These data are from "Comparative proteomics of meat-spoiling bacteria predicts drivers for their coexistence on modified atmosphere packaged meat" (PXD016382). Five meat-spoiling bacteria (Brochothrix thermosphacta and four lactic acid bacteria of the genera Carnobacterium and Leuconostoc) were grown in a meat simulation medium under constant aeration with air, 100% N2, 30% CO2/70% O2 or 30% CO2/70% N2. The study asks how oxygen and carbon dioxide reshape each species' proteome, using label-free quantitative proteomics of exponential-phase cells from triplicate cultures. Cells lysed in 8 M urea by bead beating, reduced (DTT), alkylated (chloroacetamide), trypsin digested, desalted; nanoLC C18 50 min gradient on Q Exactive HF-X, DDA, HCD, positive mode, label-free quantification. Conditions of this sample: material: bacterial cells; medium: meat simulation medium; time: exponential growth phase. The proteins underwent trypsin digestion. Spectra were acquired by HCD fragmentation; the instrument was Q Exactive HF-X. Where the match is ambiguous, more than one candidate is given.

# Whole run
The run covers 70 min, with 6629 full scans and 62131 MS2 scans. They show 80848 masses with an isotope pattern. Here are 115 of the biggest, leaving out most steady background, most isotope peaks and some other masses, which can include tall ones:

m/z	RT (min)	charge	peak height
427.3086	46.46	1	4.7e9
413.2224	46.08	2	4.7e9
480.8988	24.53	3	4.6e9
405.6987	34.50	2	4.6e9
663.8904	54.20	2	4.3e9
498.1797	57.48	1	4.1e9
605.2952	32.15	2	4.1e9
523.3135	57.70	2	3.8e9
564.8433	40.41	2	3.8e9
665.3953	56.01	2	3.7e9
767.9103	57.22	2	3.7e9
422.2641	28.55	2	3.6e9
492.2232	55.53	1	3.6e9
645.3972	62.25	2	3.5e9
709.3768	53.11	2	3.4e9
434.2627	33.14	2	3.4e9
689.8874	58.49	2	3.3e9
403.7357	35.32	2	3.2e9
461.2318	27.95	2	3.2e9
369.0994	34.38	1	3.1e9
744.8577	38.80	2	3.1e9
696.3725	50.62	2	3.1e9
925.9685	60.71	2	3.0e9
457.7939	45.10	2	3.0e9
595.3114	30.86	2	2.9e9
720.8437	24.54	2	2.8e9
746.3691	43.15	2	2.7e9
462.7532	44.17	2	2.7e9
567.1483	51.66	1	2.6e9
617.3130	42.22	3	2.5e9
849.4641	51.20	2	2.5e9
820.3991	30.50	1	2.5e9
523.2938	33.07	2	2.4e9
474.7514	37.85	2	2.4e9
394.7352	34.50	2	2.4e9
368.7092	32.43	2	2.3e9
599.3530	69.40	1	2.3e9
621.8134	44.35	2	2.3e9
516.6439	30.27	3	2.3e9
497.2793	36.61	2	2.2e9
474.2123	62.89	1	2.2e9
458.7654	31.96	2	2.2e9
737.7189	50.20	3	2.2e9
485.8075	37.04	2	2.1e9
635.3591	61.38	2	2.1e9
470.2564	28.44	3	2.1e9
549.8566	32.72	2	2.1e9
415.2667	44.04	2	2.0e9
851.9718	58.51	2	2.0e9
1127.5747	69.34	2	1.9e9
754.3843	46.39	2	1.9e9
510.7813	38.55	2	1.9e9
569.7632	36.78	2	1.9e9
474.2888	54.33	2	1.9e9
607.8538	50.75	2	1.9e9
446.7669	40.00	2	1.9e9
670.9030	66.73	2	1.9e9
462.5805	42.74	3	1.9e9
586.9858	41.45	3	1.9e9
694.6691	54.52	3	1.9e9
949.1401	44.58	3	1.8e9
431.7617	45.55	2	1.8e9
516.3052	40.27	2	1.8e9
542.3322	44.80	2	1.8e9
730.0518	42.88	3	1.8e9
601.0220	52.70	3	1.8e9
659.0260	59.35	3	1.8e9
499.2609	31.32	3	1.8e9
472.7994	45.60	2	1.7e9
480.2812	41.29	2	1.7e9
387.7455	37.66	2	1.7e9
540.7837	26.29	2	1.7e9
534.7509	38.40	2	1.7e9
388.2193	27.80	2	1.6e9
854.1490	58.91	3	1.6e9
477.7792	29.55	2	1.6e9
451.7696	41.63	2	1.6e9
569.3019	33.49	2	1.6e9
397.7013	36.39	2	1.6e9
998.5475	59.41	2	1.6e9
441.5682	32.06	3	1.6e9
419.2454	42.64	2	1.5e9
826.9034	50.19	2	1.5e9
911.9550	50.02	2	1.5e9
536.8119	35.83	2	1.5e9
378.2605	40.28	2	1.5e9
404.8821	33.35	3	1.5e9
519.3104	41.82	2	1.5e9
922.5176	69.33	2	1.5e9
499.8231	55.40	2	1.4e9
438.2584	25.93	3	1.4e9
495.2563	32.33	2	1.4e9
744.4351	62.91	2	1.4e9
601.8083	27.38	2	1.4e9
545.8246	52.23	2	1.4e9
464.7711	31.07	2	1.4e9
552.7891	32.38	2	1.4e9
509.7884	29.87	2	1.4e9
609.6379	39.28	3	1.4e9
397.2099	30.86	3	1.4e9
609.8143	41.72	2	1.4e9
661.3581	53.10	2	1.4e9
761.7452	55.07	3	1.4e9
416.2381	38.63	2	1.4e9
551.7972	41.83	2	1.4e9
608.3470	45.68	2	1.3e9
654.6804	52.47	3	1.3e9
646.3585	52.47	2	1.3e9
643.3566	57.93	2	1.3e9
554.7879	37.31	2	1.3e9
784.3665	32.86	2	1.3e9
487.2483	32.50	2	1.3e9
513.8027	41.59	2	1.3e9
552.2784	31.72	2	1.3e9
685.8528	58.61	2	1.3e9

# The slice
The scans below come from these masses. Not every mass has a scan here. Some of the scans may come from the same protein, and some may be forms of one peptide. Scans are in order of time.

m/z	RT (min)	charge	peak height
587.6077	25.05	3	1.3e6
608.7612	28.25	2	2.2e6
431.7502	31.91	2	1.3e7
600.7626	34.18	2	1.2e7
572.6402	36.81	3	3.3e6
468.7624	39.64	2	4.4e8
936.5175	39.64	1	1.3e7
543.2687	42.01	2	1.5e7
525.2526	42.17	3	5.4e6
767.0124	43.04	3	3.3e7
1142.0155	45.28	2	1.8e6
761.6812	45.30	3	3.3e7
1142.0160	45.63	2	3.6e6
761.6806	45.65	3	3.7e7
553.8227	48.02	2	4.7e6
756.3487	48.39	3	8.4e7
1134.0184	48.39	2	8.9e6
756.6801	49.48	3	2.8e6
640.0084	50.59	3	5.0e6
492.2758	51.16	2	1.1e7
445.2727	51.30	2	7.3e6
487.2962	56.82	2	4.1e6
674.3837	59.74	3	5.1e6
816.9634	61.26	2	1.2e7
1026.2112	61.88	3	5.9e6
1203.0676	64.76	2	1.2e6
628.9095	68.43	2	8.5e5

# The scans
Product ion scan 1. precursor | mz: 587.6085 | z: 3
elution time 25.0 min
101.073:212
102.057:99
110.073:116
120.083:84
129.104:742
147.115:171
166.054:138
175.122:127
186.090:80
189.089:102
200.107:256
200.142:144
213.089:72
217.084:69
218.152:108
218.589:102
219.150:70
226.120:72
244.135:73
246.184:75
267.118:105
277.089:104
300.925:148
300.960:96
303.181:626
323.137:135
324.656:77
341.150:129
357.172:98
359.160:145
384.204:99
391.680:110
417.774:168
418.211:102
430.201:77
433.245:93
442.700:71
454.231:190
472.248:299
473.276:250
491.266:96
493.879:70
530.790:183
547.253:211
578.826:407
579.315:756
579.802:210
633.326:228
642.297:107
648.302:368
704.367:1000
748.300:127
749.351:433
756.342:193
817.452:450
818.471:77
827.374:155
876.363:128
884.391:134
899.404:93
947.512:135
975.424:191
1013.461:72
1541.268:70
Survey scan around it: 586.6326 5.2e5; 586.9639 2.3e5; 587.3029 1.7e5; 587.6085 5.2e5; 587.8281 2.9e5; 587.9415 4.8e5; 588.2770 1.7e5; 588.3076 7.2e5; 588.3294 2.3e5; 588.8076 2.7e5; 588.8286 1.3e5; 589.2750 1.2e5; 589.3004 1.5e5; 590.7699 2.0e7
Annotated peaks:
101.07: immonium Q
102.06: immonium E
110.07: immonium H
120.08: immonium F
175.12: y1
219.15: a2
303.18: y2
324.66: y5++
384.20: b3
418.21: y3
430.20: y7-H2O++
442.70: b8++
547.25: y4
642.30: b5
648.30: y5
749.35: y6
756.34: b6
827.37: b7
884.39: b8
First choice: FVHEENAGQTTEDQR, 0.99

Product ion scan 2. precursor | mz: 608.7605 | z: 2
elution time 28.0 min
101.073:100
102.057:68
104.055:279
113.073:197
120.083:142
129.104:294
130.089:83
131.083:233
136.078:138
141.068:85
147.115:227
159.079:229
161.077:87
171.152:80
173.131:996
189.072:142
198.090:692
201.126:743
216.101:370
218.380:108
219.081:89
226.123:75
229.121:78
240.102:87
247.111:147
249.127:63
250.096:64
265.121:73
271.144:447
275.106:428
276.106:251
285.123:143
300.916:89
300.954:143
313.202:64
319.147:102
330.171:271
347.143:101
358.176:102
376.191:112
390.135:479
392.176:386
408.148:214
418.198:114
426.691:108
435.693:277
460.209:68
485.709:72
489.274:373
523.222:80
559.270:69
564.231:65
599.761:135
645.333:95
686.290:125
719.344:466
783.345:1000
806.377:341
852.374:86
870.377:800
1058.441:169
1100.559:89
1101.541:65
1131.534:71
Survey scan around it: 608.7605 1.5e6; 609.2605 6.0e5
Annotated peaks:
104.06: immonium M
129.10: y1-H2O
130.09: y1-NH3
131.08: a2
136.08: immonium Y
141.07: b2-H2O
147.12: y1
159.08: b2
198.09: b3-H2O
216.10: b3
276.11: internal-SGM
319.15: a4
347.14: b4
358.18: y3-H2O
376.19: y3
392.18: y6++
426.69: y7-H2O++
435.69: y7++
523.22: y4
564.23: y10-H2O++
599.76: parent-H2O++
686.29: y5
719.34: y6-CH4SO
783.35: y6
806.38: y7-CH4SO
852.37: y7-H2O
870.38: y7
1058.44: y9
First choice: ASGMSPYM(+15.99)NDK, 0.99

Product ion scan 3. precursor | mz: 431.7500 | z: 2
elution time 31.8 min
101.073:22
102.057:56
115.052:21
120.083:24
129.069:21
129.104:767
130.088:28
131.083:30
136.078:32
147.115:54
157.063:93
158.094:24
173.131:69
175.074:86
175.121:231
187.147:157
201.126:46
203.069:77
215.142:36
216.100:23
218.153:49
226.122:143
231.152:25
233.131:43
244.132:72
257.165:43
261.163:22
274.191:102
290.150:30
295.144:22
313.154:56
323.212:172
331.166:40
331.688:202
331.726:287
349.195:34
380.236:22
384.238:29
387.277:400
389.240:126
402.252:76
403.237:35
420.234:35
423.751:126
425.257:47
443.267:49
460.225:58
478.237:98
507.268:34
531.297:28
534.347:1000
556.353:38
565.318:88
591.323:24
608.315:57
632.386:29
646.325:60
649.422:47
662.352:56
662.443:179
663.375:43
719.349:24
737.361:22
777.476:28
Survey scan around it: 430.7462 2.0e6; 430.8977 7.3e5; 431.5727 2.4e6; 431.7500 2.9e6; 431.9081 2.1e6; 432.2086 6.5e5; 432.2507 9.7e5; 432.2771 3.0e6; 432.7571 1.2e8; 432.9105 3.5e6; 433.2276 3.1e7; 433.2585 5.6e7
Annotated peaks:
101.07: immonium Q
136.08: immonium Y
158.09: y1-NH3
173.13: a2
175.12: y1
201.13: b2
331.69: y5++
402.25: y3
565.32: y4
First choice: LSPYVQR, 0.85; or LSPYQVR, 0.05
Two adjacent residues could be the other way round.
Probably mixed in: KNVTIETSAMAK [z=3] - y1 147.12, y2 218.15, y3 349.20, y4 420.23, b4 443.27, y5 507.27, b5 556.35, y6 608.32, y7 737.36

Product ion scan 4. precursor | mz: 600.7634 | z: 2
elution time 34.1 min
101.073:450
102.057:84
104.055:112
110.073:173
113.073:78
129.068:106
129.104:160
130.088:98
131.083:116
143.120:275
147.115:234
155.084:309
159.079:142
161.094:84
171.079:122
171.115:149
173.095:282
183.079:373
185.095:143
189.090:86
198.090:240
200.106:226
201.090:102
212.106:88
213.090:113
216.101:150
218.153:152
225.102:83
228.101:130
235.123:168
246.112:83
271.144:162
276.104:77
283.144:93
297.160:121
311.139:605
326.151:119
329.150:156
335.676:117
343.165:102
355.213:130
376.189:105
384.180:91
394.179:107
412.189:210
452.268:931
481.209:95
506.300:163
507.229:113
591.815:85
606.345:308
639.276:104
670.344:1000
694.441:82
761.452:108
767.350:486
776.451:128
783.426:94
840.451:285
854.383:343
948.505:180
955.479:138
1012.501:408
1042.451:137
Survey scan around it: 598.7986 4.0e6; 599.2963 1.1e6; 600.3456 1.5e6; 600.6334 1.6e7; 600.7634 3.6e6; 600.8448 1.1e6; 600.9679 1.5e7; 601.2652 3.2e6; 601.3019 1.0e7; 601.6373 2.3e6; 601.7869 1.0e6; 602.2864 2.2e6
Against scan 2, this peptide measures about 15.99 Da lighter. Recurring here: that scan's b2, b3, y1 and y3. Shifted by that mass, divided by the ion's charge: scan 2's y4 to 507.23, y6 to 767.35, y6++ to 384.18, y7 to 854.38, y9 to 1042.45.
Annotated peaks:
104.06: immonium M
129.10: y1-H2O
130.09: y1-NH3
131.08: a2
147.12: y1
159.08: b2
198.09: b3-H2O
216.10: b3
376.19: y3
384.18: y6++
507.23: y4
767.35: y6
854.38: y7
1042.45: y9
First choice: ASGMSPYMNDK, 0.99

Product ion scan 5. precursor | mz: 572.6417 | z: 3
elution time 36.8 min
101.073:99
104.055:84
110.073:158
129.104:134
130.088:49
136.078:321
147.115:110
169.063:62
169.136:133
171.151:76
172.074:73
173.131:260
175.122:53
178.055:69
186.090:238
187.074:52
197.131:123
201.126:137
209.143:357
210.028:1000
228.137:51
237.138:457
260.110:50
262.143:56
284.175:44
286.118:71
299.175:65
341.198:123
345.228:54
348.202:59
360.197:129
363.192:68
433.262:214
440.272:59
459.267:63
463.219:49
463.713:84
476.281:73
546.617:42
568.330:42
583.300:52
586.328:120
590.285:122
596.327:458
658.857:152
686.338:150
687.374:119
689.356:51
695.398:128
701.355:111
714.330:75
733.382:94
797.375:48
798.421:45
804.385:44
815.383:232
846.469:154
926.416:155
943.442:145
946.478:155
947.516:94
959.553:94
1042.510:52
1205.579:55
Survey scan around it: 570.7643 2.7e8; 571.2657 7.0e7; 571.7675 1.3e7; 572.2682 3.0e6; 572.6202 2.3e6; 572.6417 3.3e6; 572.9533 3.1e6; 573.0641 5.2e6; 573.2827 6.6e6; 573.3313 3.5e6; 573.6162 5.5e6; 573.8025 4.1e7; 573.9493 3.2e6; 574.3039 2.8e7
Annotated peaks:
101.07: immonium Q
129.10: y1-H2O
130.09: y1-NH3
147.12: y1
172.07: b2
286.12: b3
363.19: y3
476.28: y4
658.86: y11++
First choice: NGNIPVKQDC(+57.02)IISEK via the M+1 peak, 0.70; or another sequence or form, 0.30

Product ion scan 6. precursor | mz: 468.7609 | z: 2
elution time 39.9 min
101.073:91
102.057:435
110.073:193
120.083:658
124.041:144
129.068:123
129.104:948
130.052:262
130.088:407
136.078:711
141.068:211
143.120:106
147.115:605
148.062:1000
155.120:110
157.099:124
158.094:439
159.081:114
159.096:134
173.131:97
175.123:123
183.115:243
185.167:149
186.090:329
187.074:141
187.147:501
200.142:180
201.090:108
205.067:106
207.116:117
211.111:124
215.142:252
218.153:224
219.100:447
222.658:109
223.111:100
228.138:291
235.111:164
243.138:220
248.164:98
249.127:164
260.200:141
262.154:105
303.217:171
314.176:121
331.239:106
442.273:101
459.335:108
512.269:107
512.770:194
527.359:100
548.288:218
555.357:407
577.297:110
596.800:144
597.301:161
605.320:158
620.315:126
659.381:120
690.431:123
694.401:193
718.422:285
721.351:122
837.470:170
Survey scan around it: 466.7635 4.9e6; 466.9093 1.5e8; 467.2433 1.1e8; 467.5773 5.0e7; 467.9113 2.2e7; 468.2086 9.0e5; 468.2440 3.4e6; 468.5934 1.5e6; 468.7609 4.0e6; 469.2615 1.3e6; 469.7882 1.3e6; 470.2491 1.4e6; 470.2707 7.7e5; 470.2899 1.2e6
Annotated peaks:
102.06: immonium E
130.05: y1-H2O
136.08: immonium Y
148.06: y1
201.09: y2-H2O
219.10: y2
314.18: internal-LEA
442.27: b4
527.36: a5
555.36: b5
690.43: a6
718.42: b6
First choice: KLEAIYAE, 0.99

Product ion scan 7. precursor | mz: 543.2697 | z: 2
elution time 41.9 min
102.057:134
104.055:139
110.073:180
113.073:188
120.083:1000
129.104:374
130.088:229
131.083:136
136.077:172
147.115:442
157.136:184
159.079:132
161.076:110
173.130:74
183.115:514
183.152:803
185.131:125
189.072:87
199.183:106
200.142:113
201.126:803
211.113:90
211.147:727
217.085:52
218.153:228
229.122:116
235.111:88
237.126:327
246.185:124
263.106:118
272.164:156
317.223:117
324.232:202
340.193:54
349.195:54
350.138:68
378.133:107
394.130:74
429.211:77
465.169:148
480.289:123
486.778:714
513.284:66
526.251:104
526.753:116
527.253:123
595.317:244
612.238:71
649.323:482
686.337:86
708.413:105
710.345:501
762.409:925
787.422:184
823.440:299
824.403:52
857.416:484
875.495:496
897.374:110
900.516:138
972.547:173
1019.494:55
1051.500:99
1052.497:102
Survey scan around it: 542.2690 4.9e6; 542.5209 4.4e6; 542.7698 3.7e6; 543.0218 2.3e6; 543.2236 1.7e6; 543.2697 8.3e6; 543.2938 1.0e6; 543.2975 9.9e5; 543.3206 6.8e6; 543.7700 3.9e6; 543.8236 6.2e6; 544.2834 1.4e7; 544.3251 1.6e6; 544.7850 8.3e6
Annotated peaks:
102.06: a1
120.08: immonium F
129.10: y1-H2O
130.09: y1-NH3
136.08: immonium Y
147.12: y1
201.13: a2
211.11: b2-H2O
229.12: b2
246.19: y2
317.22: y3
350.14: internal-DYA
378.13: internal-FDD
394.13: internal-DDY
429.21: y7++
465.17: internal-DDYA
480.29: y4
595.32: y5
710.35: y6
857.42: y7
First choice: EVFDDYAVK, 0.99
Probably mixed in: LPIISNTEAK [z=2] - b2 211.15, y2 218.15, b3 324.23, y6 649.32, y7 762.41, y8 875.50, y9 972.55

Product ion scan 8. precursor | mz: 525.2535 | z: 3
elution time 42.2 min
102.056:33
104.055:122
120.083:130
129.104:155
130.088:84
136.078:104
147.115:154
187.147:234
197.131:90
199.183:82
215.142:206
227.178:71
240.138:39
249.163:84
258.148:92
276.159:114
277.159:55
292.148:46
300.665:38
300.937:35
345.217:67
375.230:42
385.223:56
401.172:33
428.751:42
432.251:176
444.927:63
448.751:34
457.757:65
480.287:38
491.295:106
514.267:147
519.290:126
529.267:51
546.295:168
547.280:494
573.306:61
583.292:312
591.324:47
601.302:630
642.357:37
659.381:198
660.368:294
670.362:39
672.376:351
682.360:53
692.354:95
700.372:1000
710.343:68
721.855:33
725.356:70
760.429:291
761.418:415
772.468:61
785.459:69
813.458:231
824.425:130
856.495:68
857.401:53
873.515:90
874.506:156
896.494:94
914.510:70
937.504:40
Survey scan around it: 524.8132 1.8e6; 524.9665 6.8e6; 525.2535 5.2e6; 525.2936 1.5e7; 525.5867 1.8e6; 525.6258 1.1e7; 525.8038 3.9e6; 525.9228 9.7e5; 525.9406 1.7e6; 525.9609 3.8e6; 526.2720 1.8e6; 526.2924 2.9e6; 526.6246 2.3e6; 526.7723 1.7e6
Against scan 7, this peptide measures about 488.21 Da heavier. Recurring here: that scan's y1, y4, y6 and y7.
Annotated peaks:
102.06: immonium E
104.06: immonium M
120.08: immonium F
129.10: y1-H2O
130.09: y1-NH3
136.08: immonium Y
147.12: y1
480.29: y4
710.34: y6
721.86: y12++
857.40: y7
First choice: MNDKEVFDDYAVK, 0.75; or another sequence or form, 0.25

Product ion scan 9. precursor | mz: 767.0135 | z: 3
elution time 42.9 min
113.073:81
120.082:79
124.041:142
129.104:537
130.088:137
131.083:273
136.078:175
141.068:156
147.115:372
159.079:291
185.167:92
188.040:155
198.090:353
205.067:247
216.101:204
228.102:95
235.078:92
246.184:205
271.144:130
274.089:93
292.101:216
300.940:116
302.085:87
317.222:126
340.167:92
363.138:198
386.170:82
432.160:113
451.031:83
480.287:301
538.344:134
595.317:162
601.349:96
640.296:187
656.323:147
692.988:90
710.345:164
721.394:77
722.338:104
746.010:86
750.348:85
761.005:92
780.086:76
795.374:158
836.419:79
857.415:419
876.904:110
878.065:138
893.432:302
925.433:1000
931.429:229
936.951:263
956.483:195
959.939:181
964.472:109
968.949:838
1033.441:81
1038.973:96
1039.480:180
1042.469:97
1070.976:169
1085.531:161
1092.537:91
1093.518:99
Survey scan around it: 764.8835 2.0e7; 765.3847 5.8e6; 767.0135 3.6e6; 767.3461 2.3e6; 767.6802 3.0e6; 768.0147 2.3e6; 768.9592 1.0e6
Against scan 2, this peptide measures about 1082.51 Da heavier. Shared peaks include scan 2's b2, b3 and y1.
Annotated peaks:
120.08: immonium F
129.10: y1-H2O
130.09: y1-NH3
131.08: a2
136.08: immonium Y
141.07: b2-H2O
147.12: y1
159.08: b2
198.09: b3-H2O
205.07: internal-GM(+15.99)
216.10: b3
235.08: internal-M(+15.99)S
246.18: y2
274.09: internal-SGM(+15.99)-H2O
292.10: internal-SGM(+15.99)
317.22: y3
363.14: b4
386.17: b5-CH4SO
432.16: b5-H2O
480.29: y4
595.32: y5
656.32: y11-NH3++
710.35: y6
761.01: parent-H2O+++
795.37: y13++
857.42: y7
876.90: y14++
893.43: y15-CH4SO++
925.43: y15++
936.95: y16-CH4SO++
956.48: y8
959.94: y16-H2O++
968.95: y16++
1038.97: y18-CH4SO++
1039.48: y18-CH4SO++ iso1
1042.47: y17++
1070.98: y18++
1085.53: y9
First choice: ASGM(+15.99)SPYM(+15.99)NDKEVFDDYAVK, 0.99

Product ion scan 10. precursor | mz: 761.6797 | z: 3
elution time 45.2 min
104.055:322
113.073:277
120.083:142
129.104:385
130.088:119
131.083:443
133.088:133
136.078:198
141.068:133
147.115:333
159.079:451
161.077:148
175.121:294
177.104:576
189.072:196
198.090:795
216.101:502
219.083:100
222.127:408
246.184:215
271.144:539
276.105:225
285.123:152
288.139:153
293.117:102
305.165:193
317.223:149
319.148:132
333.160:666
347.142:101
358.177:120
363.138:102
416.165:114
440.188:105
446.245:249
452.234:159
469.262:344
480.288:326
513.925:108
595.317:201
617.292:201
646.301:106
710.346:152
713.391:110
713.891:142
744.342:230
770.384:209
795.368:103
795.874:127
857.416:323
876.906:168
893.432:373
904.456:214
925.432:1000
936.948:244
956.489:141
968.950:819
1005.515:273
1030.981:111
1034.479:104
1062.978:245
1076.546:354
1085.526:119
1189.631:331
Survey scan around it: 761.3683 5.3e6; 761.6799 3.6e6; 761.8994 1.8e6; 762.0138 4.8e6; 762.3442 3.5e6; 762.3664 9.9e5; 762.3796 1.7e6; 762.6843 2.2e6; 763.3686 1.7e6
Compared with scan 9, this peptide measures about 16.00 Da lighter. Shared peaks include scan 9's y6, y7, y8, y9, y13++, y14++, y15++ and y16++. Shifted by that mass, divided by the ion's charge: that scan's b4 to 347.14, y17++ to 1034.48, y18++ to 1062.98.
Annotated peaks:
104.06: immonium M
120.08: immonium F
129.10: y1-H2O
130.09: y1-NH3
131.08: a2
136.08: immonium Y
141.07: b2-H2O
147.12: y1
159.08: b2
161.08: internal-GM-CO
189.07: internal-GM
198.09: b3-H2O
216.10: b3
219.08: internal-MS
246.18: y2
276.11: internal-SGM
317.22: y3
319.15: a4
347.14: b4
358.18: internal-NDK
363.14: internal-SGMS
416.17: b5-H2O
480.29: y4
595.32: y5
710.35: y6
795.37: y13++
795.87: y13++ iso1
857.42: y7
876.91: y14++
893.43: y15-CH4SO++
925.43: y15++
936.95: y16-CH4SO++
956.49: y8
968.95: y16++
1030.98: y18-CH4SO++
1034.48: y17++
1062.98: y18++
1085.53: y9
First choice: ASGMSPYM(+15.99)NDKEVFDDYAVK, 0.99

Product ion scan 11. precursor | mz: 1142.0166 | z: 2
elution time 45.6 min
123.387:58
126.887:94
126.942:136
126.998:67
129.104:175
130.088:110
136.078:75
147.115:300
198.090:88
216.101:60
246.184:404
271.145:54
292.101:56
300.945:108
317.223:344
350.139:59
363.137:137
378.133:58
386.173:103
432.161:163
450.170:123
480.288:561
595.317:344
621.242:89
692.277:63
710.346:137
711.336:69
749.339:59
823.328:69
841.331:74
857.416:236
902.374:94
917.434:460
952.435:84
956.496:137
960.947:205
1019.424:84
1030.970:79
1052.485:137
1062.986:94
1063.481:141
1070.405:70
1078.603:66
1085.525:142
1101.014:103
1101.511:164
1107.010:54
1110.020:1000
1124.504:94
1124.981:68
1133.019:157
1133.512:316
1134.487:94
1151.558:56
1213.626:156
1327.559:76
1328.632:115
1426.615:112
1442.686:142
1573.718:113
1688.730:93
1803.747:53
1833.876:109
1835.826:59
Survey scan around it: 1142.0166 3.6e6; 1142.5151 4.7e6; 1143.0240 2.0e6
The same neutral mass as scan 10, in a different charge state and at about the same time. A modification may sit on another residue here, which would move the fragments between the two sites. The peaks in common include scan 10's y2, y3, y4, y5, y6, y7, y9 and y18++.
Annotated peaks:
129.10: y1-H2O
130.09: y1-NH3
136.08: immonium Y
147.12: y1
198.09: b3-H2O
216.10: b3
246.18: y2
292.10: internal-SGM(+15.99)
317.22: y3
350.14: internal-DYA
363.14: b4
378.13: internal-FDD
386.17: b5-CH4SO
432.16: b5-H2O
450.17: b5
480.29: y4
595.32: y5
621.24: internal-PYMND
692.28: b7-H2O
710.35: y6
749.34: internal-PYMNDK
823.33: b8-H2O
841.33: b8
857.42: y7
902.37: b16++
917.43: y15++
952.44: y16-NH3++
960.95: y16++
1019.42: b18++
1062.99: y18++
1063.48: y18++ iso1
1070.41: b10
1085.53: y9
1110.02: parent-CH4SO++
1133.02: parent-H2O++
1133.51: parent-NH3++
1213.63: y10
1327.56: b12
1426.62: b13
1442.69: y12
1688.73: b15
1803.75: b16
1833.88: y15
First choice: ASGM(+15.99)SPYMNDKEVFDDYAVK, 0.99

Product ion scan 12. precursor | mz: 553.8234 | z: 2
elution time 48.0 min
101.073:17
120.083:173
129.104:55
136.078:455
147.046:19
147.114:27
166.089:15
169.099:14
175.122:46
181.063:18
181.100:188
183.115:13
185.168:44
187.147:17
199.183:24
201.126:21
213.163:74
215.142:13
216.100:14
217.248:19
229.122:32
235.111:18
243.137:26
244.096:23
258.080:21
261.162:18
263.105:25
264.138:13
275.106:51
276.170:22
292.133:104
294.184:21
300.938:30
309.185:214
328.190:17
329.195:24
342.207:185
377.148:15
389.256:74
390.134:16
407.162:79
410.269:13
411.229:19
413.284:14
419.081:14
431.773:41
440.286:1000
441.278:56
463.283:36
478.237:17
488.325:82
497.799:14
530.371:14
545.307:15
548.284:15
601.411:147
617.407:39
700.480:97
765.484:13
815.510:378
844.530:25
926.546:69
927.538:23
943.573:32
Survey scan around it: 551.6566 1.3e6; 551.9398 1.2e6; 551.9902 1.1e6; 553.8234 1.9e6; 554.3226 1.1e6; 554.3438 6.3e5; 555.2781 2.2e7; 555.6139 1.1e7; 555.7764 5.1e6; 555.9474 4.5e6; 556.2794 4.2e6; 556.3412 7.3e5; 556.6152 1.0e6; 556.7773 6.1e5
Annotated peaks:
101.07: immonium Q
136.08: immonium Y
175.12: y1
264.14: a2
275.11: b2-NH3
276.17: y2
292.13: b2
328.19: internal-DVL
389.26: y3
390.13: b3-NH3
407.16: b3
463.28: y8-H2O++
488.33: y4
545.31: parent-NH3++
601.41: y5
700.48: y6
815.51: y7
926.55: y8-NH3
943.57: y8
First choice: YQDVLVLTR, 0.99

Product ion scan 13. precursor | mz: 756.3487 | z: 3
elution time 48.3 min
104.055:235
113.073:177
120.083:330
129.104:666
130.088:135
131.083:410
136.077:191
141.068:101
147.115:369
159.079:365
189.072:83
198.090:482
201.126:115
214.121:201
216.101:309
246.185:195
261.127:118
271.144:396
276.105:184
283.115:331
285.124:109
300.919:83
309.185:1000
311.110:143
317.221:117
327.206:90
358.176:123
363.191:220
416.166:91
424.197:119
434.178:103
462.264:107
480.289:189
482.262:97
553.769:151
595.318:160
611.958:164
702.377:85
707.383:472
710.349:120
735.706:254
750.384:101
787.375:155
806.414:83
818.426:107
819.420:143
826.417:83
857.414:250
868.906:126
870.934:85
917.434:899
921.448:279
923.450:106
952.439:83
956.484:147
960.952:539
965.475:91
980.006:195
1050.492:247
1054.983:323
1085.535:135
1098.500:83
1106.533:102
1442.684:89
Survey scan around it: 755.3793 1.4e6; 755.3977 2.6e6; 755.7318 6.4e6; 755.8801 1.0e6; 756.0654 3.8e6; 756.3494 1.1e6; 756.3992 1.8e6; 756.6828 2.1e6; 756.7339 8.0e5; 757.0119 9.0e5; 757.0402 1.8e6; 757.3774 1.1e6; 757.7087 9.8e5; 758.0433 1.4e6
Compared with scan 10, this peptide measures about 15.99 Da lighter. Recurring here: that scan's y2, y3, y4, y5, y6, y7, y8 and y9. Shifted by that mass, divided by the ion's charge: scan 10's y13++ to 787.38, y14++ to 868.91, y15++ to 917.43, y16++ to 960.95, y18++ to 1054.98.
Annotated peaks:
104.06: immonium M
120.08: immonium F
129.10: y1-H2O
130.09: y1-NH3
131.08: a2
136.08: immonium Y
141.07: b2-H2O
147.12: y1
159.08: b2
189.07: internal-GM
198.09: b3-H2O
216.10: b3
246.19: y2
261.13: internal-PY
276.11: internal-SGM
317.22: y3
358.18: internal-NDK
416.17: b5-H2O
434.18: b5
480.29: y4
595.32: y5
710.35: y6
787.38: y13++
857.41: y7
868.91: y14++
917.43: y15++
952.44: y16-NH3++
956.48: y8
960.95: y16++
1054.98: y18++
1085.54: y9
1098.50: y19++
First choice: ASGMSPYMNDKEVFDDYAVK, 0.99
Probably mixed in: M(+15.99)YIDKPGGIDIEDC(+57.02)ALVSEK [z=3] - b2 311.11, y3 363.19, b3 424.20, y4 462.26, y7 806.41, y8 921.45, y9 1050.49, b10 1106.53

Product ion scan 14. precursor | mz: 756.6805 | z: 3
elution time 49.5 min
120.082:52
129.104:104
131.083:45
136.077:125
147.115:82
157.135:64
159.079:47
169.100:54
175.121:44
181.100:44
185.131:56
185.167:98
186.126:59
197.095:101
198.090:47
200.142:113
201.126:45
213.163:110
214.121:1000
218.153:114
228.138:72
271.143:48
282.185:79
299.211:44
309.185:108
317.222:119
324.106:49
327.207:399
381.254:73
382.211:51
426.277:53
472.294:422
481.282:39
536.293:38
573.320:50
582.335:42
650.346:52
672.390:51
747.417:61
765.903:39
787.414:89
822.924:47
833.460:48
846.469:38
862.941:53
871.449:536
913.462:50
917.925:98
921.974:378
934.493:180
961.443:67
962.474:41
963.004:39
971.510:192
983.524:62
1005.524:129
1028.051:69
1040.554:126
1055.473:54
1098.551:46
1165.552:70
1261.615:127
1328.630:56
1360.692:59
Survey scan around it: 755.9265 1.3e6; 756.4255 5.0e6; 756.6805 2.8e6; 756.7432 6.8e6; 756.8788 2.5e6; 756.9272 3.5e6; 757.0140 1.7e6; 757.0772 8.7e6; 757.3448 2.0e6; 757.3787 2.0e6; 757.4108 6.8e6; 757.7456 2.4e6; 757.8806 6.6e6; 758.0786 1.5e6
Annotated peaks:
120.08: immonium F
129.10: y1-H2O
131.08: a2
136.08: immonium Y
147.12: y1
159.08: b2
198.09: b3-H2O
299.21: y3-H2O
317.22: y3
917.93: y15++
961.44: y16++
1055.47: y18++
First choice: ASGMSPYMN(+0.98)DKEVFDDYAVK, 0.50; or another sequence or form, 0.50

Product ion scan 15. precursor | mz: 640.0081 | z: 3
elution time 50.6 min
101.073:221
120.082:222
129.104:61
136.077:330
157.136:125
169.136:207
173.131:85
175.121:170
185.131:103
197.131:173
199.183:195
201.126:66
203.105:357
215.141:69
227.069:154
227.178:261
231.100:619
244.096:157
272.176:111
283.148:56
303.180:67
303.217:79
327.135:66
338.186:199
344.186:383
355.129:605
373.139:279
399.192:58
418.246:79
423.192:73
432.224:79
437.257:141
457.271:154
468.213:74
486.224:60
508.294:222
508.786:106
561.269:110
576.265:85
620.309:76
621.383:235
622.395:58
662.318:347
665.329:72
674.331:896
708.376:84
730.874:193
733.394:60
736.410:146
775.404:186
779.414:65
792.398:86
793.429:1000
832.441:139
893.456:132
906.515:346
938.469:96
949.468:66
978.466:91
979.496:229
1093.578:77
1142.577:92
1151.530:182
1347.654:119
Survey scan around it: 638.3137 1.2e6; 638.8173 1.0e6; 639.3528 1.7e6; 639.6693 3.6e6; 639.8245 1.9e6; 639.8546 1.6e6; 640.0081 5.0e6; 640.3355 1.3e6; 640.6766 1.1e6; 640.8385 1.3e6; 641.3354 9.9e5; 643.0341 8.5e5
Annotated peaks:
129.10: y1-H2O
203.11: a2
231.10: b2
303.22: y2
344.19: b3
399.19: internal-PVSD
418.25: y3
457.27: b4
486.22: internal-PVSDS
576.27: y10++
620.31: y5
665.33: y12-H2O++
674.33: y12++
730.87: y13++
733.39: y6
949.47: y8
1151.53: y10
1347.65: y12
First choice: TELLIPVSDSELSDDRK via the M+1 peak, 0.99

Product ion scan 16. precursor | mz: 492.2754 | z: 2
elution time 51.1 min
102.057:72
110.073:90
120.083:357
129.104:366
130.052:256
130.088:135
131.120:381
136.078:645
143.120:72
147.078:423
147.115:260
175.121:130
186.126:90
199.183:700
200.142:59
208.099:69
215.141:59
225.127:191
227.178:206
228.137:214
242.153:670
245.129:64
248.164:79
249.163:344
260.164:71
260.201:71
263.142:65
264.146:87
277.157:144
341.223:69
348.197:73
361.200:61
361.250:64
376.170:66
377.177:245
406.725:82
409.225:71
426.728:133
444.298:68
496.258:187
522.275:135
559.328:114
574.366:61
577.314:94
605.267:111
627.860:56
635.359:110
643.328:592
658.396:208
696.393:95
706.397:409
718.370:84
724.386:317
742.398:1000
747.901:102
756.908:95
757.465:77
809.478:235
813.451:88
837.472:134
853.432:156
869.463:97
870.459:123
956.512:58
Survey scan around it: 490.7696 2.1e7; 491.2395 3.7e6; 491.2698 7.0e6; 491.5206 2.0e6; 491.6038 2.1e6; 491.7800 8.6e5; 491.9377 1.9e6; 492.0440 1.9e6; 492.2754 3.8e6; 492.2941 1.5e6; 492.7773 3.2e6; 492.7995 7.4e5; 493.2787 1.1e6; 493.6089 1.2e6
Annotated peaks:
120.08: immonium F
175.12: y1
225.13: b2-NH3
242.15: b2
245.13: y2-NH3
341.22: b3
409.23: y3
426.73: y7-H2O++
496.26: y4
643.33: y5
724.39: y6-H2O
742.40: y6
853.43: y7-NH3
870.46: y7
First choice: LQVFSFSR, 0.99

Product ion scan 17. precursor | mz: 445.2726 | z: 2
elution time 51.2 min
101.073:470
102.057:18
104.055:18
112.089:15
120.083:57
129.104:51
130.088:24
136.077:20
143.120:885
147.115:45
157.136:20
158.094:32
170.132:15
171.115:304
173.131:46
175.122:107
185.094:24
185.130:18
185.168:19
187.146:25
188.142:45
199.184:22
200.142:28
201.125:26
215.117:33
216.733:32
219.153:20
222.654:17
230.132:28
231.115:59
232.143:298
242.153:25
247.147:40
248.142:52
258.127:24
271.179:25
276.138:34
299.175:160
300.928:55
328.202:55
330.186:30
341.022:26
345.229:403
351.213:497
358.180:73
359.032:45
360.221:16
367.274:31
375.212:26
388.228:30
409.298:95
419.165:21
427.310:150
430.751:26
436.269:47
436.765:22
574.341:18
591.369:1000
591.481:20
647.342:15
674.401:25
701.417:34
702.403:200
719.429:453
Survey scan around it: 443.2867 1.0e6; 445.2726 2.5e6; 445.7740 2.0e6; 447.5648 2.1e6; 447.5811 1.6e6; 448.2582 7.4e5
Annotated peaks:
101.07: immonium Q
112.09: immonium R-NH3
120.08: immonium F
143.12: a2
158.09: y1-NH3
171.12: b2
175.12: y1
215.12: y2-NH3
219.15: internal-FV-CO
222.65: y4++
232.14: y2
242.15: internal-LQ
247.15: internal-FV
248.14: internal-QF-CO
271.18: a3
276.14: internal-QF
299.18: b3
328.20: y3-NH3
345.23: y3
360.22: y6++
436.27: parent-H2O++
574.34: y5-NH3
591.37: y5
702.40: y6-NH3
719.43: y6
First choice: GLQFVLGR, 0.95

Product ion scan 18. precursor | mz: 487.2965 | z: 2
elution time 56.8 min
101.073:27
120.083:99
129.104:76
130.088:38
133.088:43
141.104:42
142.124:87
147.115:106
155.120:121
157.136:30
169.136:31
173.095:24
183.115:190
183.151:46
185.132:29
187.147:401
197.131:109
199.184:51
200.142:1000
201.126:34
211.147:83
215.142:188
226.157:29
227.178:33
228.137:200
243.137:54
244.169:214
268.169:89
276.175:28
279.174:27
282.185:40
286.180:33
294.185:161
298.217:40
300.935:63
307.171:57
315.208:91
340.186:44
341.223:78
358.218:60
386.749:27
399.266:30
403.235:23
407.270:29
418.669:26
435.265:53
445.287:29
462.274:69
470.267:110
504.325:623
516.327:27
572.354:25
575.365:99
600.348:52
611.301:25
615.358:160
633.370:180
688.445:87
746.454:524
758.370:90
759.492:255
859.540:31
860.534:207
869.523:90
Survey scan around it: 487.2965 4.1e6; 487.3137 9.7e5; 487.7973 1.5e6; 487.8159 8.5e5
Annotated peaks:
120.08: immonium F
129.10: y1-H2O
130.09: y1-NH3
147.12: y1
183.15: internal-PL-CO
199.18: internal-LL-CO
200.14: a2
211.15: internal-PL
215.14: internal-LE-CO
227.18: internal-LL
228.14: b2
243.14: internal-LE
276.18: y2-H2O
294.19: y2
341.22: b3
358.22: internal-PLF
407.27: y3
470.27: b4
504.33: y4
615.36: y5-H2O
633.37: y5
746.45: y6
859.54: y7
First choice: NLLEPLFK, 0.99

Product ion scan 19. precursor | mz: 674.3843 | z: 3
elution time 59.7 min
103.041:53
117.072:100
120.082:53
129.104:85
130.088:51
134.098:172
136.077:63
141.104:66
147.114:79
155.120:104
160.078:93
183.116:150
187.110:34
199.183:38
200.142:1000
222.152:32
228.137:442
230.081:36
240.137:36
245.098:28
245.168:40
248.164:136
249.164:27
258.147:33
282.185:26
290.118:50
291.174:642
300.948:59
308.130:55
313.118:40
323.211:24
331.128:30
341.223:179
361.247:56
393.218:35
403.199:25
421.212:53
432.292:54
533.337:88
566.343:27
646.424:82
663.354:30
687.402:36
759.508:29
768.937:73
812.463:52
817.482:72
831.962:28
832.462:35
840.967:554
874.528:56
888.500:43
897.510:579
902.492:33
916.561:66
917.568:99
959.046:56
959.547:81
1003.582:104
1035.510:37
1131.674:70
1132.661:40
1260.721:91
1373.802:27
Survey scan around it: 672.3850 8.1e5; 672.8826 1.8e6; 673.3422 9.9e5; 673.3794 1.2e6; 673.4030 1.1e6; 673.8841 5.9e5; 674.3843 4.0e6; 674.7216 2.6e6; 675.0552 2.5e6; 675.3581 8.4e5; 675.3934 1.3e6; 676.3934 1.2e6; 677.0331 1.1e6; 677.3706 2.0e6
Annotated peaks:
129.10: y1-H2O
130.09: y1-NH3
136.08: immonium Y
147.11: y1
200.14: a2
228.14: b2
240.14: internal-EK-H2O
248.16: y2
258.15: internal-EK
290.12: internal-GSY-H2O
308.13: internal-GSY
323.21: b3-H2O
341.22: b3
361.25: y3
421.21: internal-IGSY
432.29: y4
533.34: y5
566.34: y10++
646.42: y6
687.40: y12++
759.51: y7
768.94: y13++
812.46: y14++
831.96: y15-H2O++
832.46: y15-NH3++
840.97: y15++
874.53: y8
888.50: y16-H2O++
897.51: y16++
1003.58: y9
1131.67: y10
1260.72: y11
1373.80: y12
First choice: NLIGSYIEKEDILTALTK, 0.99

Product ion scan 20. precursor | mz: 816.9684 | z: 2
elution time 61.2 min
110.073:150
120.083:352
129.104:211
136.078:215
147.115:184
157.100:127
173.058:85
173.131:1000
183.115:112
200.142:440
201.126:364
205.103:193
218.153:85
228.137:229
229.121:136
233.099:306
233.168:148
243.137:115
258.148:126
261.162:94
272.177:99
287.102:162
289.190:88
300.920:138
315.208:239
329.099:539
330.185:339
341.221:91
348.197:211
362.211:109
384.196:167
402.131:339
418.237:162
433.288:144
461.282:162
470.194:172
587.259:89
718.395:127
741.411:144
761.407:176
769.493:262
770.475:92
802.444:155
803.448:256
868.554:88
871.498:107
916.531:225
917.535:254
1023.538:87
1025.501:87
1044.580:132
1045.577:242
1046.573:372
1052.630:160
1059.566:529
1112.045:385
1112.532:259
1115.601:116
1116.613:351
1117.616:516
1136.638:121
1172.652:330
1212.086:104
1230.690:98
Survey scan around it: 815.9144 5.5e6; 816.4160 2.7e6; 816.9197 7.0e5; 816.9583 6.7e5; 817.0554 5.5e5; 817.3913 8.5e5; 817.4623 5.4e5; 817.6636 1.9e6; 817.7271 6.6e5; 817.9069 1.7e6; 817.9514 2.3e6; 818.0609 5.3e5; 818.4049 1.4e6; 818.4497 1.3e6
Annotated peaks:
120.08: immonium F
129.10: y1-H2O
147.12: y1
173.13: a2
183.12: b2-H2O
200.14: y2-H2O
201.13: b2
218.15: y2
315.21: y3
330.19: b3-H2O
348.20: b3
362.21: internal-TFI
433.29: a4
461.28: b4
871.50: y8
1059.57: y10
1172.65: y11
First choice: VTFILGMTEVNLPAK, 0.99

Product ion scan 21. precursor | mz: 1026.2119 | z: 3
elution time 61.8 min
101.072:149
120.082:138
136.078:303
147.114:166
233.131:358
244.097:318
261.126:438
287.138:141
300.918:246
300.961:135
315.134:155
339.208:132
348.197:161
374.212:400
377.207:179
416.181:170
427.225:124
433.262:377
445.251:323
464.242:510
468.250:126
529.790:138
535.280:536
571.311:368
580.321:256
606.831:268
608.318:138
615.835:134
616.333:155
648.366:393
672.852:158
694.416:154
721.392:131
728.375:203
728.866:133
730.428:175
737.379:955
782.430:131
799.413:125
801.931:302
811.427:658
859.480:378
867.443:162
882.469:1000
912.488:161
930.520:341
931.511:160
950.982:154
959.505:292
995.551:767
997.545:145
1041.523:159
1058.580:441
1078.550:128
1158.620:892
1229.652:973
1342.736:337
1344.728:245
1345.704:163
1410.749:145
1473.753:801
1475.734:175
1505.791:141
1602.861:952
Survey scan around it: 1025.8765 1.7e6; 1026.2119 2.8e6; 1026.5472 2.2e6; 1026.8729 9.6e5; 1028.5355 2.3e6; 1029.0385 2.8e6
Annotated peaks:
101.07: immonium Q
136.08: immonium Y
147.11: y1
233.13: internal-PY-CO
244.10: internal-NE
261.13: internal-PY
287.14: internal-TAN
315.13: internal-ANE
348.20: internal-YLA
374.21: internal-PYL
377.21: y3
416.18: internal-TANE
427.23: internal-PSIE
433.26: b3
445.25: internal-PYLA
464.24: y4
529.79: b9++
535.28: y5
571.31: b10-H2O++
580.32: b10++
606.83: b11-H2O++
608.32: internal-PYLAY
615.84: b11++
616.33: b11++ iso1
648.37: y6
672.85: b12++
728.38: b13-H2O++
728.87: b13-NH3++
730.43: b6
737.38: b13++
801.93: y14++
811.43: y7
859.48: b7
867.44: b15++
882.47: y8
930.52: b8
950.98: b17-NH3++
959.51: b17++
995.55: y9
1058.58: b9
1158.62: y10
1229.65: y11
1342.74: y12
1344.73: b12
1473.75: b13
1505.79: y13
1602.86: y14
First choice: YLRPSIEAQTANEPYLAYLAYLASTEK via the M+1 peak, 0.99

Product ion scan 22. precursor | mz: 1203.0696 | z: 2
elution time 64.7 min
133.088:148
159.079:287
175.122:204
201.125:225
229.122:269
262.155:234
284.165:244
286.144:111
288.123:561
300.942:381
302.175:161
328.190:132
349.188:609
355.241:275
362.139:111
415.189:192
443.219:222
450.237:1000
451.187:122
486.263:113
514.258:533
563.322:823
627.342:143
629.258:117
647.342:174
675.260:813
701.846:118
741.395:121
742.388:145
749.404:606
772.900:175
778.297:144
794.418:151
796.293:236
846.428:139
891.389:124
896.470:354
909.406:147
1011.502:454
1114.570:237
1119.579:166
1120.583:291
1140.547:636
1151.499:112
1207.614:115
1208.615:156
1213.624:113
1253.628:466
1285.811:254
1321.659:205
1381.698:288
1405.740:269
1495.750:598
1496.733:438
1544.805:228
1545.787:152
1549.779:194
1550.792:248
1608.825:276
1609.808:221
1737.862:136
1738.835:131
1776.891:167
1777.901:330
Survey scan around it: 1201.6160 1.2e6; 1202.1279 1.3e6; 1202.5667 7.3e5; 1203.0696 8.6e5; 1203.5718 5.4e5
Annotated peaks:
159.08: b2
175.12: y1
262.16: y2
284.17: internal-LTS-H2O
288.12: b3
302.18: internal-LTS
349.19: y3
450.24: y4
451.19: b4
563.32: y5
749.40: y6
778.30: b7-H2O
891.39: b8-H2O
896.47: y7
1011.50: y8
1140.55: y9
1151.50: b10
1253.63: y10
1381.70: y11
1495.75: y12
1608.83: y13
1737.86: y14
First choice: SAEYSEELNQLEDFWLTSSR via the M+1 peak, 0.99

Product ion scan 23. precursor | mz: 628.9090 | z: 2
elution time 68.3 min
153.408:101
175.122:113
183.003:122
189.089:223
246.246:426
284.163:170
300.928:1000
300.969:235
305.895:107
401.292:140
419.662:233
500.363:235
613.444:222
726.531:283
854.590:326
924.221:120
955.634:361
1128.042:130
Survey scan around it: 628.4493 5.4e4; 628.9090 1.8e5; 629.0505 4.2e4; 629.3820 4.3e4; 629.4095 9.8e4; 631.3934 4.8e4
Annotated peaks:
175.12: y1
189.09: b2
284.16: b3-H2O
401.29: y3
500.36: y4
613.44: y5
726.53: y6
854.59: y7
955.63: y8
First choice: STLTQLLVLLR, 0.99

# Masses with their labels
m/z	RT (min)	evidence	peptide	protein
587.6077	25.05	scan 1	FVHEENAGQTTEDQR	addB
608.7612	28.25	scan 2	ASGMSPYM(+15.99)NDK	tdc
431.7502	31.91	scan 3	LSPYVQR	addB
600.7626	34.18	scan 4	ASGMSPYMNDK	tdc
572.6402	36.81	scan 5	NGNIPVKQDC(+57.02)IISEK via the M+1 peak (uncertain)	addB, if the peptide is right
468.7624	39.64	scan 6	KLEAIYAE	tdc
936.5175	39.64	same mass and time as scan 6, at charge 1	KLEAIYAE	tdc
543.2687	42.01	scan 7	EVFDDYAVK	tdc
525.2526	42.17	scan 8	MNDKEVFDDYAVK (uncertain)	tdc, if the peptide is right
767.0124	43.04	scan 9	ASGM(+15.99)SPYM(+15.99)NDKEVFDDYAVK	tdc
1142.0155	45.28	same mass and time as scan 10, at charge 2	ASGMSPYM(+15.99)NDKEVFDDYAVK	tdc
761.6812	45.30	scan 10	ASGMSPYM(+15.99)NDKEVFDDYAVK	tdc
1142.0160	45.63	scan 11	ASGM(+15.99)SPYMNDKEVFDDYAVK	tdc
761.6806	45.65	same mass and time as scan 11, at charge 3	ASGM(+15.99)SPYMNDKEVFDDYAVK	tdc
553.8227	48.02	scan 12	YQDVLVLTR	addB
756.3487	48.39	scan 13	ASGMSPYMNDKEVFDDYAVK	tdc
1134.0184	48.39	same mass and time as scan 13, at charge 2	ASGMSPYMNDKEVFDDYAVK	tdc
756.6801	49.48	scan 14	ASGMSPYMN(+0.98)DKEVFDDYAVK (only a guess)	tdc, if the peptide is right
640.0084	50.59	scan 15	TELLIPVSDSELSDDRK via the M+1 peak	addB
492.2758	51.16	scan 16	LQVFSFSR	addB
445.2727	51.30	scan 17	GLQFVLGR	addB
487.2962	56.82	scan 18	NLLEPLFK	addB
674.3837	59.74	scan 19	NLIGSYIEKEDILTALTK	addB
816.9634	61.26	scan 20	VTFILGMTEVNLPAK	addB
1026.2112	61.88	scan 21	YLRPSIEAQTANEPYLAYLAYLASTEK via the M+1 peak	addB
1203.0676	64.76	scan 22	SAEYSEELNQLEDFWLTSSR via the M+1 peak	addB
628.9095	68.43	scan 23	STLTQLLVLLR	addB

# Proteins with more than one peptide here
- Scans 1, 3, 12, 15, 16, 17, 18, 19, 20, 21, 22 and 23: 12 peptides of Helicase-exonuclease AddAB subunit AddB (addB, A0AAW9K0A0). These scans cover residues 2-9, 71-78, 181-198, 288-307, 356-364, 423-439, 484-498, 512-519, 632-646, 670-696, 713-719 and 756-766 of its 1206 residues. Scan 5 may belong here too.
- Scans 2, 4, 6, 7, 9, 10, 11 and 13: 4 peptides of Tyrosine decarboxylase (tdc, A0AAW9K3Z8). These scans cover residues 584-603 and 611-618 of its 618 residues. Scans 8 and 14 may belong here too.